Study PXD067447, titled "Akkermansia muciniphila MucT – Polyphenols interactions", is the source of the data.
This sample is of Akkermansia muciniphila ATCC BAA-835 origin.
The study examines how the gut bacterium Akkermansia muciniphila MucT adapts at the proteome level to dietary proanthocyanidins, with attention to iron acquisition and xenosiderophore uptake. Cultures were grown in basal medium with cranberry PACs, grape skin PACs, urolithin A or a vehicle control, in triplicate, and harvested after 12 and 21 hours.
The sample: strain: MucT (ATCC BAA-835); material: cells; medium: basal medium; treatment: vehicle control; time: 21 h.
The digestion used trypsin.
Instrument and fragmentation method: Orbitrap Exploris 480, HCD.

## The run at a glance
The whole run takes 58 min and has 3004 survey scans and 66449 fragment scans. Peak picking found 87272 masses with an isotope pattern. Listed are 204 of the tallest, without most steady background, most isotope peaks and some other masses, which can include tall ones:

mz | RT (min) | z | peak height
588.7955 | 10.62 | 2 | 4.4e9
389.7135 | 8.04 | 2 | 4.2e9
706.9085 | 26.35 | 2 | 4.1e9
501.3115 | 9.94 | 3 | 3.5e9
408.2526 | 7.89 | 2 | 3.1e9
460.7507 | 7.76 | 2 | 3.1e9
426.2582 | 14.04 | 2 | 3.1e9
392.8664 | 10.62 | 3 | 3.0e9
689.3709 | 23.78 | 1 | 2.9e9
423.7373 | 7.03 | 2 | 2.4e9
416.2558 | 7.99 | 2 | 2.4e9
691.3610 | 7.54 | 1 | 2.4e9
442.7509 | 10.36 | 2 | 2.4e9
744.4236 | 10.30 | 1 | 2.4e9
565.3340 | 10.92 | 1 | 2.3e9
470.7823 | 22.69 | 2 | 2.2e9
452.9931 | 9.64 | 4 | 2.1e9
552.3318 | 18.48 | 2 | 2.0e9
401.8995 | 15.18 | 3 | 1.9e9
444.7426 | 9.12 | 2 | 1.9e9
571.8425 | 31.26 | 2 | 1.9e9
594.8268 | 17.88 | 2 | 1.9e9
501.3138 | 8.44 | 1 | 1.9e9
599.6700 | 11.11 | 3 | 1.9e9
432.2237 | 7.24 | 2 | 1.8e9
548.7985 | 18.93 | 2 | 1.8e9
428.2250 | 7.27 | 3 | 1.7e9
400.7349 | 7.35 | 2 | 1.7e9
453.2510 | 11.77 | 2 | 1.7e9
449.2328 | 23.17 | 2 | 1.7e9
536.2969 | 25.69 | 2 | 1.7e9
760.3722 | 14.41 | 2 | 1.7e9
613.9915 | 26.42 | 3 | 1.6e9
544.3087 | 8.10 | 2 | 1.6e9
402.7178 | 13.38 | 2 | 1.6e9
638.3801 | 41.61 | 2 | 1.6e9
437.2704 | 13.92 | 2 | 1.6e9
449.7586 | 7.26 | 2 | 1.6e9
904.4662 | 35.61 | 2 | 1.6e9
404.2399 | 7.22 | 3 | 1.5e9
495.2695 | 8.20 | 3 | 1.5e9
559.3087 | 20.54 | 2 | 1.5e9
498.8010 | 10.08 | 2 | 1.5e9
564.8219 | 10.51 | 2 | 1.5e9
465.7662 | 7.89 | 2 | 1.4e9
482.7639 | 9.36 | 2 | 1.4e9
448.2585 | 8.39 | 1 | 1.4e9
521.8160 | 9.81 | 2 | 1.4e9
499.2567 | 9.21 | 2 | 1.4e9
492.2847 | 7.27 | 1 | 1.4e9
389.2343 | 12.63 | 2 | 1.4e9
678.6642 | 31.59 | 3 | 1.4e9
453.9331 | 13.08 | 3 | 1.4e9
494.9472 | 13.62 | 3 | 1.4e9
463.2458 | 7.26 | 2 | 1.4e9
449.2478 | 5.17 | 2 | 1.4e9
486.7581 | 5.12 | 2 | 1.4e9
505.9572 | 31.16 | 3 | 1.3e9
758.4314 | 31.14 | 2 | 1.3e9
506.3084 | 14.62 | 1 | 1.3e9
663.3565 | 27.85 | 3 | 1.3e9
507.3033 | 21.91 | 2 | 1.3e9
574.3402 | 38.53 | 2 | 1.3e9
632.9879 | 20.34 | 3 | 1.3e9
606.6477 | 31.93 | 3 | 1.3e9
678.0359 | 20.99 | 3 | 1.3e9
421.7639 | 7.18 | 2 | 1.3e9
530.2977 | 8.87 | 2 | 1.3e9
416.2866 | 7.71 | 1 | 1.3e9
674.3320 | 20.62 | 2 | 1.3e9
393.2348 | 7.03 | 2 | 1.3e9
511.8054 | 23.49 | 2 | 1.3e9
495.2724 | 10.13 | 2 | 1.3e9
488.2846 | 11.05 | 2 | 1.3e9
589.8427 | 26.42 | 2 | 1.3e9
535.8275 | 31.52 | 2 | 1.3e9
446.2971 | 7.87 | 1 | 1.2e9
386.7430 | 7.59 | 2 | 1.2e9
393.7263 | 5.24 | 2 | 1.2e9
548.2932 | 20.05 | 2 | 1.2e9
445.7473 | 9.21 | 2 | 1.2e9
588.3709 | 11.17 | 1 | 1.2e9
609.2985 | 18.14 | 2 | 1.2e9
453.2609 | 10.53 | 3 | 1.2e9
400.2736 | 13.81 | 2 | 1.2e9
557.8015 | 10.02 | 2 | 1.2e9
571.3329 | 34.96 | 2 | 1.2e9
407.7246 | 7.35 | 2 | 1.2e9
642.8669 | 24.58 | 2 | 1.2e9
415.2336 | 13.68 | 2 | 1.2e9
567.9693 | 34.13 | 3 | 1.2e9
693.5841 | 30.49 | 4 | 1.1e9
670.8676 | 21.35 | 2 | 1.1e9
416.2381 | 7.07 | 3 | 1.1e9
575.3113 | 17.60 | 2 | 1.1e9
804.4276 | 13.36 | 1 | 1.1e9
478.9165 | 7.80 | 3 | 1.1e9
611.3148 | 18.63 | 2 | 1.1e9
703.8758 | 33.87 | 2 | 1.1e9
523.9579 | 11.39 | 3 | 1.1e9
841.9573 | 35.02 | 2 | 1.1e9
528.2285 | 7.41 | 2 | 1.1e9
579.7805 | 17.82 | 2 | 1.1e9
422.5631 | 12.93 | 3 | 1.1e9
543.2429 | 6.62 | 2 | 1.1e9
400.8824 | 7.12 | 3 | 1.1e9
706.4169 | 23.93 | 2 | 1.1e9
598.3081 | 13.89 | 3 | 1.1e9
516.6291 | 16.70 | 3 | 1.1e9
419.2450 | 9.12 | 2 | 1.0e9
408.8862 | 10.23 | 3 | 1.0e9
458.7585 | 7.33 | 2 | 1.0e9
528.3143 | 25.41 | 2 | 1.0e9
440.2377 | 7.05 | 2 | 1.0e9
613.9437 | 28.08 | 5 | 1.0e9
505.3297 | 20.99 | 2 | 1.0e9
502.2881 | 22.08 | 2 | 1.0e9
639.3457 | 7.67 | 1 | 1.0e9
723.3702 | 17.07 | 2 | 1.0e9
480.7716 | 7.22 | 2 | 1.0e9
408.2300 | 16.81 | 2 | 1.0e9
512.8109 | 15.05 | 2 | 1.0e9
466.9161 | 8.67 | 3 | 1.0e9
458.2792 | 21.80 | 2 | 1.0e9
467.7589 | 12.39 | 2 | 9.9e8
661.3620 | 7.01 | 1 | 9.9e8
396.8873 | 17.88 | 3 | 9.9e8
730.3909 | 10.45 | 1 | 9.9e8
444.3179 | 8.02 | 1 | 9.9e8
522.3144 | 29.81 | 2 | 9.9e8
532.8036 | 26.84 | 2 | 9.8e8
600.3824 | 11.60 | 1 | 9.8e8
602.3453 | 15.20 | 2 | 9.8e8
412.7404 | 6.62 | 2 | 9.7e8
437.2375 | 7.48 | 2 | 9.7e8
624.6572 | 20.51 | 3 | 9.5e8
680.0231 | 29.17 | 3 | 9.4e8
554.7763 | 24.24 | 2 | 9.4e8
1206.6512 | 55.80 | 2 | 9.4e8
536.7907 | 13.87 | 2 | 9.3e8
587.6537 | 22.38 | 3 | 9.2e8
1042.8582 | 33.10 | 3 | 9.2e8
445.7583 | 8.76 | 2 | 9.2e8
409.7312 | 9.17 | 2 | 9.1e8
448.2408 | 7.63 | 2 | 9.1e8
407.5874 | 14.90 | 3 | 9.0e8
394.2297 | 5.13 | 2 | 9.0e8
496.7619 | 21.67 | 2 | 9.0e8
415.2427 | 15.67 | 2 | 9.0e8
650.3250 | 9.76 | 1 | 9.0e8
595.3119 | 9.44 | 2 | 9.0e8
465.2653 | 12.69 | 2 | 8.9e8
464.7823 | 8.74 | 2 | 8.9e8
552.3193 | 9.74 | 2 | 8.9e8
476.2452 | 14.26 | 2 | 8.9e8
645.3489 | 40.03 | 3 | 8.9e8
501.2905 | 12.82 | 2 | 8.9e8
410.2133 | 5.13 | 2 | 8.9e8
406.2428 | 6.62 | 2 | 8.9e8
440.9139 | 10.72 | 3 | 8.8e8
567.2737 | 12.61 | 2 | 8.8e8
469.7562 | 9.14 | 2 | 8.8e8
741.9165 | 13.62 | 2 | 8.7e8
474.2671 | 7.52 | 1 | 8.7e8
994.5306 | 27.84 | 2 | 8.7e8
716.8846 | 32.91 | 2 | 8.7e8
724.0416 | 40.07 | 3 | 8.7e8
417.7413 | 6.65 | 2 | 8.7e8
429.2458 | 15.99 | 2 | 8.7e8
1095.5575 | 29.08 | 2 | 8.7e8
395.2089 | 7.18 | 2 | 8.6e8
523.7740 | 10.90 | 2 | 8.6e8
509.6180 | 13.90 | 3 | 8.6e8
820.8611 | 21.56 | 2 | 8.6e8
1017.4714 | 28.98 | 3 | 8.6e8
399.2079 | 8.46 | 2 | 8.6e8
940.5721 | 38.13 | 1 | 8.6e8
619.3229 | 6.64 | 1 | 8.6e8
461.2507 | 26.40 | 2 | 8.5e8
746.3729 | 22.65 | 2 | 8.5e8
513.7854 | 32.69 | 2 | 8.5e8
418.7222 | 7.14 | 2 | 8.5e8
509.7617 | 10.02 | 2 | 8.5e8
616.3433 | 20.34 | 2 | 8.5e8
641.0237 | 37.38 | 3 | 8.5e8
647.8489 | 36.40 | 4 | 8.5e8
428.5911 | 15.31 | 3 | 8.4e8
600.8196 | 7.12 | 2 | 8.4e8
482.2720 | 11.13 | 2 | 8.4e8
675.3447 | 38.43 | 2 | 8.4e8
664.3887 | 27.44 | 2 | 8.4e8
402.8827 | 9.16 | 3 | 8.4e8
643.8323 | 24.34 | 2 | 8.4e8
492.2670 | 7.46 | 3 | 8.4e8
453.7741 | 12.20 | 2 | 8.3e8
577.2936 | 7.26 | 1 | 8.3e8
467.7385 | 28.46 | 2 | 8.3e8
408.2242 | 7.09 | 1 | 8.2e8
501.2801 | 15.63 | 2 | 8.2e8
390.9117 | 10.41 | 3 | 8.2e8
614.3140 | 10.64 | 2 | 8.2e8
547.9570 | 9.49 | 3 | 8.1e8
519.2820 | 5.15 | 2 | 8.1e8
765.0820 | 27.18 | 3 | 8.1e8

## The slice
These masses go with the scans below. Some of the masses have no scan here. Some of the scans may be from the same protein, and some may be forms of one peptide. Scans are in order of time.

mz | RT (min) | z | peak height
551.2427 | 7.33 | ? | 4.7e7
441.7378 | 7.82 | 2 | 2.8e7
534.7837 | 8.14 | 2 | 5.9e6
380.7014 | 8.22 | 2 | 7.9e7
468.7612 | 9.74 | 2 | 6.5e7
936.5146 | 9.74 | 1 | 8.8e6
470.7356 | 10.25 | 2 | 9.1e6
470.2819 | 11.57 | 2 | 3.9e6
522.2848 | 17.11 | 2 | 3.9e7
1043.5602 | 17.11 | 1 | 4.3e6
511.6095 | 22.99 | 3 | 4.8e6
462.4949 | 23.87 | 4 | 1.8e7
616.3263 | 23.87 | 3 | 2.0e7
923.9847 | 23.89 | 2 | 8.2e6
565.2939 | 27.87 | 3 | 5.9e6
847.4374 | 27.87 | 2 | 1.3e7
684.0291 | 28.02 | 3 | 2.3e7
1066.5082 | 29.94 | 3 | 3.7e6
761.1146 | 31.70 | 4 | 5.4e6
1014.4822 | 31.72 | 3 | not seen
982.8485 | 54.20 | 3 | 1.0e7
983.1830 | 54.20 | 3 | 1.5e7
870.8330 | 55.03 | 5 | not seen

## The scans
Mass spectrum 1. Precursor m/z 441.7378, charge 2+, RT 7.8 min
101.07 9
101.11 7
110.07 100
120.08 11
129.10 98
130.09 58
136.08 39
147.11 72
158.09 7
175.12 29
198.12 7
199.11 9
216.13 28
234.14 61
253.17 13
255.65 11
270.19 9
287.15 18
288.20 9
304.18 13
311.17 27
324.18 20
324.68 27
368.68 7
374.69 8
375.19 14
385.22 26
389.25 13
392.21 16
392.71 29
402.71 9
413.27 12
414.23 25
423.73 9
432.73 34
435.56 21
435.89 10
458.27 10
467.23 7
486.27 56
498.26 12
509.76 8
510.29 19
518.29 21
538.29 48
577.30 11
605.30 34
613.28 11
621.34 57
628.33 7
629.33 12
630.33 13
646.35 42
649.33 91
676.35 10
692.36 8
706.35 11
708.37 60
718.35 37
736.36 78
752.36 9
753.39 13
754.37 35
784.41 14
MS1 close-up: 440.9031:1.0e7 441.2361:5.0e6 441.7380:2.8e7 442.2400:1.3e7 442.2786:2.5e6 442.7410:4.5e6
Interpretation: LRDTYSK (prob. 0.99)
From: Uncharacterized protein (Amuc_0326, B2UMW0)
Identified fragments: 147.11 is y1; 234.14 is y2; 498.26 is y4; 613.28 is y5; 270.19 is b2; 385.22 is b3; 486.27 is b4; 649.33 is b5; 736.36 is b6; 368.68 is b6^2; 129.10 is y1-18; 130.09 is y1-17; 216.13 is y2-18; 752.36 is y6-17; 253.17 is b2-17; 718.35 is b6-18; 458.27 is a4; 621.34 is a5; 708.37 is a6; 432.73 is p-18^2; 101.11 is immonium K; 136.08 is immonium Y

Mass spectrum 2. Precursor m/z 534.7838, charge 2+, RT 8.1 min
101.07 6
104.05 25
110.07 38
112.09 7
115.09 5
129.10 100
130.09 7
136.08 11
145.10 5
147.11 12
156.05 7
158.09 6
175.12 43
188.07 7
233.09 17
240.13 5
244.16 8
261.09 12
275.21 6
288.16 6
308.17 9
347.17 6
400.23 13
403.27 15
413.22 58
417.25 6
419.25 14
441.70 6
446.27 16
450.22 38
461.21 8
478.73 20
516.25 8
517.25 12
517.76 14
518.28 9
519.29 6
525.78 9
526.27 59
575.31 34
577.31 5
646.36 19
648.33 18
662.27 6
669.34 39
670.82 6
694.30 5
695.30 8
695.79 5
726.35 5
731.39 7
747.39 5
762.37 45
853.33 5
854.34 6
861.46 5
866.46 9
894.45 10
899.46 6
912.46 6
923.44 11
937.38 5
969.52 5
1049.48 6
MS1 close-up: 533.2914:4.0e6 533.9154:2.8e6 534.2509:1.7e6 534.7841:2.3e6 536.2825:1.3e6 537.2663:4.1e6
Interpretation: KDRPAYYR (prob. 0.95)
From: Uncharacterized protein (Amuc_0326, B2UMW0)
Identified fragments: 175.12 is y1; 669.34 is y5; 413.22 is y6^2; 400.23 is b3; 731.39 is b6; 894.45 is b7; 158.09 is y1-17; 923.44 is y7-17; 525.78 is p-18^2; 526.27 is p-17^2; 112.09 is immonium R-17; 136.08 is immonium Y

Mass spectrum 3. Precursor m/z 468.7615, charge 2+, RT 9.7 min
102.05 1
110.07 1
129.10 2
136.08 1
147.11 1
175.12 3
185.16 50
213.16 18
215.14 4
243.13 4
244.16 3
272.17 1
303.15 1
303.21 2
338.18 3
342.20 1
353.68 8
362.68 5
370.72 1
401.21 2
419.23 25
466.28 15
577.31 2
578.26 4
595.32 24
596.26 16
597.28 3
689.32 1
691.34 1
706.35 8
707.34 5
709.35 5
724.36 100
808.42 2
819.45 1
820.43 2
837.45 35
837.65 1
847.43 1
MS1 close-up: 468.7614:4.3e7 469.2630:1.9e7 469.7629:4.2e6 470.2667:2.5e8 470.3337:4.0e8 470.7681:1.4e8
Interpretation: VLEEYRK (prob. 0.99)
From: Uncharacterized protein (Amuc_0326, B2UMW0)
Identified fragments: 147.11 is y1; 303.21 is y2; 466.28 is y3; 595.32 is y4; 724.36 is y5; 362.68 is y5^2; 837.45 is y6; 419.23 is y6^2; 213.16 is b2; 342.20 is b3; 129.10 is y1-18; 577.31 is y4-18; 706.35 is y5-18; 707.34 is y5-17; 353.68 is y5-18^2; 820.43 is y6-17; 185.16 is a2; 215.14 is LE-28 internal; 243.13 is LE internal; 578.26 is EEYR internal; 102.05 is immonium E; 136.08 is immonium Y

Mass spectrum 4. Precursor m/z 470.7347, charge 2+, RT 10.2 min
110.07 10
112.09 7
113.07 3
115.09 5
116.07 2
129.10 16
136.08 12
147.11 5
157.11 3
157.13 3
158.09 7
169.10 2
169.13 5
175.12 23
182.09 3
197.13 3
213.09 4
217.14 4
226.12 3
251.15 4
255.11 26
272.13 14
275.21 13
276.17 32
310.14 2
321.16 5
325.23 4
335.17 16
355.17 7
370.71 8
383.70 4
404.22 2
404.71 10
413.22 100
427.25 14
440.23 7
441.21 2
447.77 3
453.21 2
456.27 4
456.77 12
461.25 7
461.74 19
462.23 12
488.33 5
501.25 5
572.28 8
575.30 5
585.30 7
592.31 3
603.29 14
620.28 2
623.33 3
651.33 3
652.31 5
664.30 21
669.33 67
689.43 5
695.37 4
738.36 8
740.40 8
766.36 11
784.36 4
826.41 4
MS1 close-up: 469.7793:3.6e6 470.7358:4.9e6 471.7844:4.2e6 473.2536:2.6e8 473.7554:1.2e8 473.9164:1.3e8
Against scan 2, this peptide measures about 128.10 Da lighter. The peaks in common include scan 2's y1, y5 and y6^2. Moved by the same mass: scan 2's b3 to 272.13 (b2 here), b6 to 603.29 (b5 here), b7 to 766.36 (b6 here).
Interpretation: DRPAYYR (prob. 0.99)
From: Uncharacterized protein (Amuc_0326, B2UMW0)
Identified fragments: 175.12 is y1; 501.25 is y3; 572.28 is y4; 669.33 is y5; 335.17 is y5^2; 413.22 is y6^2; 272.13 is b2; 440.23 is b4; 603.29 is b5; 766.36 is b6; 157.11 is y1-18; 158.09 is y1-17; 321.16 is y2-17; 652.31 is y5-17; 404.71 is y6-17^2; 255.11 is b2-17; 575.30 is a5; 738.36 is a6; 169.10 is PA internal; 112.09 is immonium R-17; 136.08 is immonium Y

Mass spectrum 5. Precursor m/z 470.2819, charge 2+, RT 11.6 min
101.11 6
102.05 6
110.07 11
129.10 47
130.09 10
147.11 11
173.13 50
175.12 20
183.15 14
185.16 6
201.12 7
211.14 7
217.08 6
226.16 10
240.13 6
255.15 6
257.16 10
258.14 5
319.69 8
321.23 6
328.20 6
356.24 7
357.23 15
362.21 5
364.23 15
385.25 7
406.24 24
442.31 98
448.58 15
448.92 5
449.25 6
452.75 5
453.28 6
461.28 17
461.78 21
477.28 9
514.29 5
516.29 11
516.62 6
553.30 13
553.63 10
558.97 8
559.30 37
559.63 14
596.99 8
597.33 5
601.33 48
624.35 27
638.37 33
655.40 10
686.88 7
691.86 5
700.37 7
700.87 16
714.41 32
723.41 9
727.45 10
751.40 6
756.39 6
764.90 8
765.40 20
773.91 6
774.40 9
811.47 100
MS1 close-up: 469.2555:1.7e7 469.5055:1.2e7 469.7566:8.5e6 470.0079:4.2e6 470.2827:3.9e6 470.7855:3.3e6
Interpretation: KPISELPR (prob. 0.90)
From: Uncharacterized protein (Amuc_0326, B2UMW0)
Identified fragments: 175.12 is y1; 385.25 is y3; 514.29 is y4; 601.33 is y5; 714.41 is y6; 811.47 is y7; 406.24 is y7^2; 226.16 is b2; 255.15 is y2-17; 321.23 is b3-18; 101.11 is a1; 461.28 is p-18^2; 461.78 is p-17^2; 102.05 is immonium E

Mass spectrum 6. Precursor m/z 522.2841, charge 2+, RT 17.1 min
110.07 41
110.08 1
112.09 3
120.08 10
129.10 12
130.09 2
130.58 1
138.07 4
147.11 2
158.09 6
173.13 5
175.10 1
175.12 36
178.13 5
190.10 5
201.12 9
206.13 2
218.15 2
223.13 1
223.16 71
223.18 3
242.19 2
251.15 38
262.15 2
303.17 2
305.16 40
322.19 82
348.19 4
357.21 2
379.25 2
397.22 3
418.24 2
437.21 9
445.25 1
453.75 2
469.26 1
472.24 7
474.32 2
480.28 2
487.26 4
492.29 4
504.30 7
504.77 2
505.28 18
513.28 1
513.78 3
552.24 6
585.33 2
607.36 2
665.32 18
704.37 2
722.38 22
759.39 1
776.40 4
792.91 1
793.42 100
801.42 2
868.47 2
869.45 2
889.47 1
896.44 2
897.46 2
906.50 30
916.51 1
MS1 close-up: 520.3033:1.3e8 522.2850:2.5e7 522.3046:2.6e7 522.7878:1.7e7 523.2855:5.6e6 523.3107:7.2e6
Interpretation: HIKLDDFR (prob. 0.99)
From: Uncharacterized protein (Amuc_0326, B2UMW0)
Identified fragments: 175.12 is y1; 322.19 is y2; 437.21 is y3; 552.24 is y4; 665.32 is y5; 793.42 is y6; 397.22 is y6^2; 906.50 is y7; 453.75 is y7^2; 251.15 is b2; 379.25 is b3; 607.36 is b5; 722.38 is b6; 869.45 is b7; 158.09 is y1-17; 305.16 is y2-17; 776.40 is y6-17; 889.47 is y7-17; 445.25 is y7-17^2; 474.32 is b4-18; 704.37 is b6-18; 223.16 is a2; 513.28 is p-18^2; 513.78 is p-17^2; 242.19 is IK internal; 357.21 is KLD internal; 472.24 is KLDD internal; 110.07 is immonium H; 112.09 is immonium R-17; 120.08 is immonium F

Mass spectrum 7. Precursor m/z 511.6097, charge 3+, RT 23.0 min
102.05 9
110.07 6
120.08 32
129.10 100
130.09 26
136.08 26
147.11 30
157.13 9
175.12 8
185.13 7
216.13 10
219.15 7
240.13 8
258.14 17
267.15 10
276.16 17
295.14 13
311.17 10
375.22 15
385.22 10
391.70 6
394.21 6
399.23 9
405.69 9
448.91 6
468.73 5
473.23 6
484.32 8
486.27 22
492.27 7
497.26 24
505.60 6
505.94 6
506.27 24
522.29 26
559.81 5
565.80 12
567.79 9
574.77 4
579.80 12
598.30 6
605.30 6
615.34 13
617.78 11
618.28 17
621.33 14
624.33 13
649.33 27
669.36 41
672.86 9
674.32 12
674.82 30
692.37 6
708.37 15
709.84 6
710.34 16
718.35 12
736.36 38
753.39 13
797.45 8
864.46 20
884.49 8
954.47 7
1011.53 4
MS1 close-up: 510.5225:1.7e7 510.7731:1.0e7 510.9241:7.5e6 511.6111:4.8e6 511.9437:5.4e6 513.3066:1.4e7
Against scan 1, this peptide measures about 650.35 Da heavier. The peaks in common include scan 1's b3, b4, b5, b6 and y1. Moved by the same mass: scan 1's y2 to 884.49 (y7 here).
Interpretation: LRDTYSKFFVEK (prob. 0.99)
From: Uncharacterized protein (Amuc_0326, B2UMW0)
Identified fragments: 147.11 is y1; 276.16 is y2; 375.22 is y3; 522.29 is y4; 669.36 is y5; 797.45 is y6; 399.23 is y6^2; 884.49 is y7; 385.22 is b3; 486.27 is b4; 649.33 is b5; 736.36 is b6; 864.46 is b7; 1011.53 is b8; 506.27 is b8^2; 579.80 is b9^2; 129.10 is y1-18; 130.09 is y1-17; 258.14 is y2-18; 565.80 is y9-18^2; 718.35 is b6-18; 497.26 is b8-18^2; 621.33 is a5; 708.37 is a6; 505.60 is p-18^3; 216.13 is SK internal; 267.15 is FF-28 internal; 295.14 is FF internal; 394.21 is FFV internal; 102.05 is immonium E; 120.08 is immonium F; 136.08 is immonium Y; 505.94 is p-18^3+i

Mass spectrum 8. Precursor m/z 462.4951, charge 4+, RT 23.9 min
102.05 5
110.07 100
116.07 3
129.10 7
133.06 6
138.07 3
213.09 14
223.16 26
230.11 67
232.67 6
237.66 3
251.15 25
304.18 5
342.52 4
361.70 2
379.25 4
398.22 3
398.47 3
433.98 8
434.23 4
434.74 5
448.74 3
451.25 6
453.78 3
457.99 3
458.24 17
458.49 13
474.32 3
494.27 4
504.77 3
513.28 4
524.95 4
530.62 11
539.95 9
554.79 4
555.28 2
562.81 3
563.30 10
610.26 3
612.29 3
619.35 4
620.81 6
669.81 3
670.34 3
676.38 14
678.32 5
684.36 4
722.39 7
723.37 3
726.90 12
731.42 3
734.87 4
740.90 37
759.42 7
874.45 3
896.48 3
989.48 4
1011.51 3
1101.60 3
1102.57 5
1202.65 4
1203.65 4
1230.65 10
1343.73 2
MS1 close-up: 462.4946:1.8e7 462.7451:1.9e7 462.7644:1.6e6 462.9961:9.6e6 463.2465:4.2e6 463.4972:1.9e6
Against scan 6, this peptide measures about 803.40 Da heavier. Shared peaks include that scan's b2, b3 and b6.
Interpretation: HIKLDDFRVINEHPN (prob. 0.99)
From: Uncharacterized protein (Amuc_0326, B2UMW0)
Identified fragments: 133.06 is y1; 230.11 is y2; 610.26 is y5; 563.30 is y9^2; 620.81 is y10^2; 678.32 is y11^2; 734.87 is y12^2; 251.15 is b2; 379.25 is b3; 304.18 is b5^2; 722.39 is b6; 361.70 is b6^2; 513.28 is b8^2; 342.52 is b8^3; 562.81 is b9^2; 619.35 is b10^2; 676.38 is b11^2; 451.25 is b11^3; 740.90 is b12^2; 494.27 is b12^3; 539.95 is b13^3; 213.09 is y2-17; 554.79 is y9-17^2; 612.29 is y10-17^2; 669.81 is y11-17^2; 474.32 is b4-18; 237.66 is b4-18^2; 504.77 is b8-17^2; 223.16 is a2; 457.99 is p-18^4; 458.24 is p-17^4; 102.05 is immonium E; 110.07 is immonium H; 458.49 is p-17^4+i

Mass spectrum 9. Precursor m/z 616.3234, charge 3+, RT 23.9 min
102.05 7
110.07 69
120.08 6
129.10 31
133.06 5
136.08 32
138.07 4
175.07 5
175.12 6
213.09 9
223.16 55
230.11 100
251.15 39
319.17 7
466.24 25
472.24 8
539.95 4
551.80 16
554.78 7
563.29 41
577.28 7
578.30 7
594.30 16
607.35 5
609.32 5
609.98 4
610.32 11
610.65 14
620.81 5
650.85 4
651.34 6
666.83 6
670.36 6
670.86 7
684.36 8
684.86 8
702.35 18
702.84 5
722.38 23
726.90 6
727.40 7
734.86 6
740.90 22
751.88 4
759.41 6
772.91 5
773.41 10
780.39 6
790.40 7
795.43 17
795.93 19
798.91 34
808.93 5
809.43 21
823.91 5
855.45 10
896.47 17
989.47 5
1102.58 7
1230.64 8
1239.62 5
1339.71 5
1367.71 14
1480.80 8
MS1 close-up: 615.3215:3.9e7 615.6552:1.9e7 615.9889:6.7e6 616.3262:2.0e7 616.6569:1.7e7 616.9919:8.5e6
Same neutral mass as scan 8, in a different charge state and at about the same time. Shared peaks include that scan's b2, b6, b12^2, y1, y2, y9^2, y10^2 and y12^2.
Interpretation: HIKLDDFRVINEHPN (prob. 0.99)
From: Uncharacterized protein (Amuc_0326, B2UMW0)
Identified fragments: 133.06 is y1; 230.11 is y2; 563.29 is y9^2; 620.81 is y10^2; 734.86 is y12^2; 798.91 is y13^2; 855.45 is y14^2; 251.15 is b2; 607.35 is b5; 722.38 is b6; 1480.80 is b12; 740.90 is b12^2; 809.43 is b13^2; 213.09 is y2-17; 554.78 is y9-17^2; 790.40 is y13-17^2; 223.16 is a2; 610.32 is p-18^3; 610.65 is p-17^3; 472.24 is KLDD internal; 102.05 is immonium E; 110.07 is immonium H; 120.08 is immonium F

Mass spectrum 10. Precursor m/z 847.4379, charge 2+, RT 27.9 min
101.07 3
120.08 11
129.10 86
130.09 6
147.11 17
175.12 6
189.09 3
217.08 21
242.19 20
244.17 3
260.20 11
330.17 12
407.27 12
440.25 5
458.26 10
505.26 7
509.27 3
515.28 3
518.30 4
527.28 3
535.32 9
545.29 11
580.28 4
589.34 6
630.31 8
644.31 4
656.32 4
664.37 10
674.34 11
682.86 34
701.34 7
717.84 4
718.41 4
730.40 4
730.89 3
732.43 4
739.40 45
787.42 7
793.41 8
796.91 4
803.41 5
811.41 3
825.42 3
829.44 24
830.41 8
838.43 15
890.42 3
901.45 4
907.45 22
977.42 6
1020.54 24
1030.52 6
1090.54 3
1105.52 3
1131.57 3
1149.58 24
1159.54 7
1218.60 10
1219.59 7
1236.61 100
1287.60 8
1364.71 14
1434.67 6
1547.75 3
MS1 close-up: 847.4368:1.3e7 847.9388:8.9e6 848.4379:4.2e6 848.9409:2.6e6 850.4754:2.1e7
Interpretation: TDLKSELNEEQFIK (prob. 0.99)
From: Uncharacterized protein (Amuc_0326, B2UMW0)
Identified fragments: 147.11 is y1; 260.20 is y2; 407.27 is y3; 535.32 is y4; 664.37 is y5; 793.41 is y6; 907.45 is y7; 1020.54 is y8; 1149.58 is y9; 1236.61 is y10; 1364.71 is y11; 682.86 is y11^2; 739.40 is y12^2; 796.91 is y13^2; 217.08 is b2; 330.17 is b3; 458.26 is b4; 545.29 is b5; 674.34 is b6; 787.42 is b7; 901.45 is b8; 1159.54 is b10; 580.28 is b10^2; 1287.60 is b11; 644.31 is b11^2; 1434.67 is b12; 717.84 is b12^2; 1547.75 is b13; 129.10 is y1-18; 130.09 is y1-17; 242.19 is y2-18; 890.42 is y7-17; 1131.57 is y9-18; 1218.60 is y10-18; 1219.59 is y10-17; 730.89 is y12-17^2; 440.25 is b4-18; 527.28 is b5-18; 656.32 is b6-18; 189.09 is a2; 838.43 is p-18^2; 101.07 is immonium Q; 120.08 is immonium F

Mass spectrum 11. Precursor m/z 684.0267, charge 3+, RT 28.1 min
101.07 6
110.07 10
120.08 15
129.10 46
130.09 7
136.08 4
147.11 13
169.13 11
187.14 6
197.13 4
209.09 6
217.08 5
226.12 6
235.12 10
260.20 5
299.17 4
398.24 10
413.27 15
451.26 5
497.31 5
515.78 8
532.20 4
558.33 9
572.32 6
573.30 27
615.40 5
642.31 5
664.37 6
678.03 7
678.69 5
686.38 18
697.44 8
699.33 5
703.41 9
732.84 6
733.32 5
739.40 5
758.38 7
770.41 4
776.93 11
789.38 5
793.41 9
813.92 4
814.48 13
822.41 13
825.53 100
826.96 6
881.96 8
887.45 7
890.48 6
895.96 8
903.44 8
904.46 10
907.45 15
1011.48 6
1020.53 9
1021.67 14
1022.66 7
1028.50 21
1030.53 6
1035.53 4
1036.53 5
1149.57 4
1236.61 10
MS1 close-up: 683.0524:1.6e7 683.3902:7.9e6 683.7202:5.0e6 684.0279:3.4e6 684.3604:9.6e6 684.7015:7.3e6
Relative to scan 10, the neutral mass is about 356.20 Da heavier. Shared peaks include scan 10's y2, y5, y6, y7, y8, y9, y10 and y12^2. Moved by the same mass, divided by the ion's charge: that scan's b10^2 to 758.38 (b13^2 here), b11^2 to 822.41 (b14^2 here), b12^2 to 895.96 (b15^2 here).
Interpretation: SLRTDLKSELNEEQFIK (prob. 0.90)
From: Uncharacterized protein (Amuc_0326, B2UMW0)
Identified fragments: 147.11 is y1; 260.20 is y2; 664.37 is y5; 793.41 is y6; 907.45 is y7; 1020.53 is y8; 1149.57 is y9; 1236.61 is y10; 739.40 is y12^2; 573.30 is b5; 686.38 is b6; 814.48 is b7; 451.26 is b8^2; 515.78 is b9^2; 572.32 is b10^2; 758.38 is b13^2; 822.41 is b14^2; 895.96 is b15^2; 129.10 is y1-18; 130.09 is y1-17; 678.03 is p-18^3; 101.07 is immonium Q; 120.08 is immonium F

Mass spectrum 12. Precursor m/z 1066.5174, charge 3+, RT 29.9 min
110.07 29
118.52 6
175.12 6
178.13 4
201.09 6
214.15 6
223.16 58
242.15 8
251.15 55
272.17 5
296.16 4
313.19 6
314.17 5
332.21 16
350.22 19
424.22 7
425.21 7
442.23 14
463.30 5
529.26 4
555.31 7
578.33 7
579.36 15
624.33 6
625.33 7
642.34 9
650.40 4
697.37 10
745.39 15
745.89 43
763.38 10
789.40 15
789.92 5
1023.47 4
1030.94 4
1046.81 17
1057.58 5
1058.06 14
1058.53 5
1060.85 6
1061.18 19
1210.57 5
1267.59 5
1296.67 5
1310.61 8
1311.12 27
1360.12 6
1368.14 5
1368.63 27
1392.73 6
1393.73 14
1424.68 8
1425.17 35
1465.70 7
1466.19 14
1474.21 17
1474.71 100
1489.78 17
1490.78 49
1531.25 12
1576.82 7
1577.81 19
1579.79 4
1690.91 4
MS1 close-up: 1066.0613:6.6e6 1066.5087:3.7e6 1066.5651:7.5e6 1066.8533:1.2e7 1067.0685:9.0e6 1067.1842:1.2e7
Interpretation: HIVIDSNFNIQEFDNELHKDNNETRR (prob. 0.90)
From: Uncharacterized protein (Amuc_0326, B2UMW0)
Identified fragments: 175.12 is y1; 789.40 is y6; 763.38 is y12^2; 1310.61 is y21^2; 1424.68 is y23^2; 1474.21 is y24^2; 251.15 is b2; 350.22 is b3; 463.30 is b4; 578.33 is b5; 1465.70 is y24-17^2; 332.21 is b3-18; 1425.17 is b24-18^2; 223.16 is a2; 1060.85 is p-17^3; 110.07 is immonium H; 1061.18 is p-17^3+i; 1466.19 is y24-17^2+i
Probably mixed in: QLAEISPPPQEYQAPPLPR/2 at m/z 1066.06, with 242.15 is b2; 272.17 is y2; 313.19 is b3; 442.23 is b4; 555.31 is b5; 579.36 is y5; 650.40 is y6; 1392.73 is y12; 1489.78 is y13

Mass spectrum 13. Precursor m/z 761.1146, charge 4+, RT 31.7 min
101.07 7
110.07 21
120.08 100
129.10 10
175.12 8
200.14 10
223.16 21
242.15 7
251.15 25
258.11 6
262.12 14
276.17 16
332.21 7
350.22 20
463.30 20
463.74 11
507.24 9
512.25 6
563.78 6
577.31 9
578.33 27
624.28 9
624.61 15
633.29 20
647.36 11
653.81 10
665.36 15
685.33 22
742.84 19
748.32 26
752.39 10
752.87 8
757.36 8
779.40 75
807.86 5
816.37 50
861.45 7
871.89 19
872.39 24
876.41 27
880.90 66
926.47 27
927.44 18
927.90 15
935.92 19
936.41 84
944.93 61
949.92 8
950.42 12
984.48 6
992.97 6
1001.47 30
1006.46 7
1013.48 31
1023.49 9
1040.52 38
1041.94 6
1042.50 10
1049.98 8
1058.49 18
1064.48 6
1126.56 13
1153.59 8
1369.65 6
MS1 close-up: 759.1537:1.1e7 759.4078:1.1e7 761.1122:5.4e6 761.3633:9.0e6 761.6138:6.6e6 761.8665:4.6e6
Relative to scan 12, this peptide measures about 156.10 Da lighter. Shared peaks include that scan's b2, b3, b4, b5 and y1. Shifted by that mass, divided by the ion's charge: scan 12's y6 to 633.29 (y5 here), y12^2 to 685.33 (y11^2 here).
Interpretation: HIVIDSNFNIQEFDNELHKDNNETR (prob. 0.99)
From: Uncharacterized protein (Amuc_0326, B2UMW0)
Identified fragments: 175.12 is y1; 276.17 is y2; 633.29 is y5; 748.32 is y6; 876.41 is y7; 1013.48 is y8; 507.24 is y8^2; 1126.56 is y9; 563.78 is y9^2; 1369.65 is y11; 685.33 is y11^2; 742.84 is y12^2; 816.37 is y13^2; 880.90 is y14^2; 944.93 is y15^2; 1001.47 is y16^2; 1058.49 is y17^2; 251.15 is b2; 350.22 is b3; 463.30 is b4; 578.33 is b5; 665.36 is b6; 779.40 is b7; 926.47 is b8; 463.74 is b8^2; 1040.52 is b9; 1153.59 is b10; 577.31 is b10^2; 807.86 is y13-17^2; 871.89 is y14-18^2; 872.39 is y14-17^2; 935.92 is y15-18^2; 936.41 is y15-17^2; 1049.98 is y17-17^2; 332.21 is b3-18; 647.36 is b6-18; 1023.49 is b9-17; 512.25 is b9-17^2; 223.16 is a2; 242.15 is IQ internal; 258.11 is QE internal; 262.12 is NF internal; 101.07 is immonium Q; 110.07 is immonium H; 120.08 is immonium F

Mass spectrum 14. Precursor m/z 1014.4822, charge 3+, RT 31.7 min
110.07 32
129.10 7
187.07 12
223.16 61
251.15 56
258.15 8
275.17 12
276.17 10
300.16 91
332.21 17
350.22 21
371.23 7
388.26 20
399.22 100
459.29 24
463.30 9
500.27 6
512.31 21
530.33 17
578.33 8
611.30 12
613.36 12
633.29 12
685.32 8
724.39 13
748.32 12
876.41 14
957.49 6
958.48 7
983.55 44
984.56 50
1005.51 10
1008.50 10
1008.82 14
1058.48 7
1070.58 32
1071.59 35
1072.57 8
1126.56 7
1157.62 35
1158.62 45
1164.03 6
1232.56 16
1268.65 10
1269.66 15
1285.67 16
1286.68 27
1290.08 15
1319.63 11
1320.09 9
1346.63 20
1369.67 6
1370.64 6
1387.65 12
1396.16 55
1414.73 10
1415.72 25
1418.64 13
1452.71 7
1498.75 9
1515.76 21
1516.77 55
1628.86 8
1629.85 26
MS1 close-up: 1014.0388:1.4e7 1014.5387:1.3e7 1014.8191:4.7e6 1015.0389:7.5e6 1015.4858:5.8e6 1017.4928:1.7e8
Same neutral mass as scan 13, in a different charge state and at about the same time. Shared peaks include scan 13's y2, y5, y6, y7, y9, y11, y11^2 and y17^2.
Interpretation: HIVIDSNFNIQEFDNELHKDNNETR (prob. 0.99)
From: Uncharacterized protein (Amuc_0326, B2UMW0)
Identified fragments: 276.17 is y2; 633.29 is y5; 748.32 is y6; 876.41 is y7; 1126.56 is y9; 1369.67 is y11; 685.32 is y11^2; 1058.48 is y17^2; 1232.56 is y20^2; 1290.08 is y21^2; 1346.63 is y22^2; 1396.16 is y23^2; 1452.71 is y24^2; 251.15 is b2; 350.22 is b3; 463.30 is b4; 578.33 is b5; 1387.65 is y23-17^2; 332.21 is b3-18; 223.16 is a2; 1008.82 is p-17^3; 110.07 is immonium H

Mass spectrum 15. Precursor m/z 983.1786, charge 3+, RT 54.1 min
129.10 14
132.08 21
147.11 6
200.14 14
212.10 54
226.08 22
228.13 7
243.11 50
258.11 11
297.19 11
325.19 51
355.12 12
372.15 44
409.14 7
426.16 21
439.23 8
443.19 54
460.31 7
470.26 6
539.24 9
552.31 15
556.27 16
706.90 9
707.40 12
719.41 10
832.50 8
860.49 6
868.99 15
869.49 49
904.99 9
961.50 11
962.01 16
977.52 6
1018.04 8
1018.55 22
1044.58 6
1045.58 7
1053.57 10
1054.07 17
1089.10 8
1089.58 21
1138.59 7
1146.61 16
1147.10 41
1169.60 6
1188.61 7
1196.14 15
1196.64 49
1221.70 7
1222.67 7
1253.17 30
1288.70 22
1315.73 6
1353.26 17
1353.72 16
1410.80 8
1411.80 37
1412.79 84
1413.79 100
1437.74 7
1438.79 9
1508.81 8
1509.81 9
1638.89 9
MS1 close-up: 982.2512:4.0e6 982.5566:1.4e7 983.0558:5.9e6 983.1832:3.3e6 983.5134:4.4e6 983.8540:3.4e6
Interpretation: NQEAIVDAALN(+0.98)GLEATDNFKLMQSLIK (prob. 0.55); else NQEAIVDAALNGLEATDN(+0.98)FKLMQSLIK (prob. 0.30); else other (prob. 0.15)
From: Uncharacterized protein (Amuc_0326, B2UMW0)
Identified fragments, taking the likeliest candidate: 147.11 is y1; 460.31 is y4; 719.41 is y6; 832.50 is y7; 1221.70 is y10; 1508.81 is y13; 962.01 is y17^2; 1018.55 is y18^2; 1054.07 is y19^2; 1089.58 is y20^2; 1147.10 is y21^2; 1196.64 is y22^2; 1253.17 is y23^2; 1288.70 is y24^2; 243.11 is b2; 372.15 is b3; 443.19 is b4; 556.27 is b5; 129.10 is y1-18; 1138.59 is y21-17^2; 226.08 is b2-17; 355.12 is b3-17; 426.16 is b4-17; 539.24 is b5-17; 977.52 is p-17^3; 258.11 is QE internal; 1509.81 is y13+i

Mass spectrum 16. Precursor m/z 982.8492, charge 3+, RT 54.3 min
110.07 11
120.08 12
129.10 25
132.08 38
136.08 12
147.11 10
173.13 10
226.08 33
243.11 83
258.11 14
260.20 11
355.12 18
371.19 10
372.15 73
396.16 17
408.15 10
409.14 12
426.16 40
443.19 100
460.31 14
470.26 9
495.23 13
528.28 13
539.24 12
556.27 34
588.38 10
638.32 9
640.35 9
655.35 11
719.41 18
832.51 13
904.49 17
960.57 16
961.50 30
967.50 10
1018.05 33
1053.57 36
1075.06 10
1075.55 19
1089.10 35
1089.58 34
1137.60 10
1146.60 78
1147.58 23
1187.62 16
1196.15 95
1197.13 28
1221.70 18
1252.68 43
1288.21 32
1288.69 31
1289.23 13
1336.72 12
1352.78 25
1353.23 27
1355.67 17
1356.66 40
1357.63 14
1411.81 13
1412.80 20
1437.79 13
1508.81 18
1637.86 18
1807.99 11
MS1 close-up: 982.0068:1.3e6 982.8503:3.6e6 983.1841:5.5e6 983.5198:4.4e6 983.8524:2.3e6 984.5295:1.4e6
Interpretation: NQEAIVDAALNGLEATDNFKLMQSLIK (prob. 0.99)
From: Uncharacterized protein (Amuc_0326, B2UMW0)
Identified fragments: 147.11 is y1; 260.20 is y2; 460.31 is y4; 588.38 is y5; 719.41 is y6; 1221.70 is y10; 1336.72 is y11; 1437.79 is y12; 1508.81 is y13; 1637.86 is y14; 1807.99 is y16; 904.49 is y16^2; 961.50 is y17^2; 1018.05 is y18^2; 1053.57 is y19^2; 1089.10 is y20^2; 1146.60 is y21^2; 1196.15 is y22^2; 1252.68 is y23^2; 1288.21 is y24^2; 243.11 is b2; 372.15 is b3; 443.19 is b4; 556.27 is b5; 655.35 is b6; 129.10 is y1-18; 1137.60 is y21-18^2; 1187.62 is y22-17^2; 226.08 is b2-17; 355.12 is b3-17; 426.16 is b4-17; 539.24 is b5-17; 638.32 is b6-17; 528.28 is a5; 258.11 is QE internal; 371.19 is DAAL internal; 120.08 is immonium F

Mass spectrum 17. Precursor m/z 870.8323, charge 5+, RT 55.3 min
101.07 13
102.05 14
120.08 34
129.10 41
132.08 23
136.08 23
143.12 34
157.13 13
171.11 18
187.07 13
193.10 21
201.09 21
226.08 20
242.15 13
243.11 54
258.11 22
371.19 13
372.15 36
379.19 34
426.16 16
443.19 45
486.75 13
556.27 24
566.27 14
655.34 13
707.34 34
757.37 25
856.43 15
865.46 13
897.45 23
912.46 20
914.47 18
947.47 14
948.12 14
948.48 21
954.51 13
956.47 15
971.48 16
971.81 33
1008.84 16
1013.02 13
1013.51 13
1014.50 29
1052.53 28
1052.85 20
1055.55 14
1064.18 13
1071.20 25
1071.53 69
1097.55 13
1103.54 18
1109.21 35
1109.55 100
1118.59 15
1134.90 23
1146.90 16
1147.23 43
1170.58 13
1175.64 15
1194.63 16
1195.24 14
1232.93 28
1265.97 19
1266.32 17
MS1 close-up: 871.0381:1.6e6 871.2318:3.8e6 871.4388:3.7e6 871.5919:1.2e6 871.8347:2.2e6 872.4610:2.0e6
Compared with scan 16, this peptide measures about 1403.60 Da heavier. The peaks in common include that scan's b2, b3, b4, b5 and b6.
Interpretation: NQEAIVDAALNGLEATDNFKLMQSLIKTMCDKHPDNSFK (prob. 0.90)
From: Uncharacterized protein (Amuc_0326, B2UMW0)
Identified fragments: 707.34 is y6; 486.75 is y8^2; 971.48 is y25^3; 1014.50 is y26^3; 1071.20 is y28^3; 1109.21 is y29^3; 1146.90 is y30^3; 1170.58 is y31^3; 243.11 is b2; 372.15 is b3; 443.19 is b4; 556.27 is b5; 655.34 is b6; 912.46 is b9; 129.10 is y1-18; 1109.55 is y19-18^2; 226.08 is b2-17; 426.16 is b4-17; 258.11 is DAA internal; 371.19 is DAAL internal; 101.07 is immonium Q; 102.05 is immonium E; 120.08 is immonium F; 971.81 is y25^3+i; 1071.53 is y28^3+i; 1147.23 is y30^3+i

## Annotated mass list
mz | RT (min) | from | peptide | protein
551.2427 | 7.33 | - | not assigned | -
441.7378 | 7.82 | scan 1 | LRDTYSK | Uncharacterized protein (B2UMW0)
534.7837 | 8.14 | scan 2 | KDRPAYYR | Uncharacterized protein (B2UMW0)
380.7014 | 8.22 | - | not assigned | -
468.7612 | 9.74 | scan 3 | VLEEYRK | Uncharacterized protein (B2UMW0)
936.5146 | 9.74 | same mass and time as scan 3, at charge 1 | VLEEYRK | Uncharacterized protein (B2UMW0)
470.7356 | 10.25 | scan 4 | DRPAYYR | Uncharacterized protein (B2UMW0)
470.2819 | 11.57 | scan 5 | KPISELPR | Uncharacterized protein (B2UMW0)
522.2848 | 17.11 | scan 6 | HIKLDDFR | Uncharacterized protein (B2UMW0)
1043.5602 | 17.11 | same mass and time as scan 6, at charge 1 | HIKLDDFR | Uncharacterized protein (B2UMW0)
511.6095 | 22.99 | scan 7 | LRDTYSKFFVEK | Uncharacterized protein (B2UMW0)
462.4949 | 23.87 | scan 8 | HIKLDDFRVINEHPN | Uncharacterized protein (B2UMW0)
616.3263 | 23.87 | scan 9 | HIKLDDFRVINEHPN | Uncharacterized protein (B2UMW0)
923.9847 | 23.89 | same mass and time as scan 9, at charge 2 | HIKLDDFRVINEHPN | Uncharacterized protein (B2UMW0)
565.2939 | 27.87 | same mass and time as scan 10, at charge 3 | TDLKSELNEEQFIK | Uncharacterized protein (B2UMW0)
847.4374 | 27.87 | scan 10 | TDLKSELNEEQFIK | Uncharacterized protein (B2UMW0)
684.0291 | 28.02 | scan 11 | SLRTDLKSELNEEQFIK | Uncharacterized protein (B2UMW0)
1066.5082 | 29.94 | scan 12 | HIVIDSNFNIQEFDNELHKDNNETRR | Uncharacterized protein (B2UMW0)
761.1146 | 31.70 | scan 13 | HIVIDSNFNIQEFDNELHKDNNETR | Uncharacterized protein (B2UMW0)
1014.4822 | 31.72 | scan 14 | HIVIDSNFNIQEFDNELHKDNNETR | Uncharacterized protein (B2UMW0)
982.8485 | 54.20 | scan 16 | NQEAIVDAALNGLEATDNFKLMQSLIK | Uncharacterized protein (B2UMW0)
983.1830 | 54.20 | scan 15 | NQEAIVDAALN(+0.98)GLEATDNFKLMQSLIK (site uncertain) | Uncharacterized protein (B2UMW0)
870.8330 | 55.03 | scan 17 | NQEAIVDAALNGLEATDNFKLMQSLIKTMCDKHPDNSFK | Uncharacterized protein (B2UMW0)

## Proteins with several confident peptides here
- Scans 1, 2, 3, 4, 5, 6, 7, 8, 9, 10, 11, 12, 13, 14, 15, 16 and 17: 14 peptides of Uncharacterized protein (Amuc_0326, B2UMW0). These scans cover residues 18-56, 90-115, 163-177, 181-192, 197-213 and 349-371 of its 371 residues.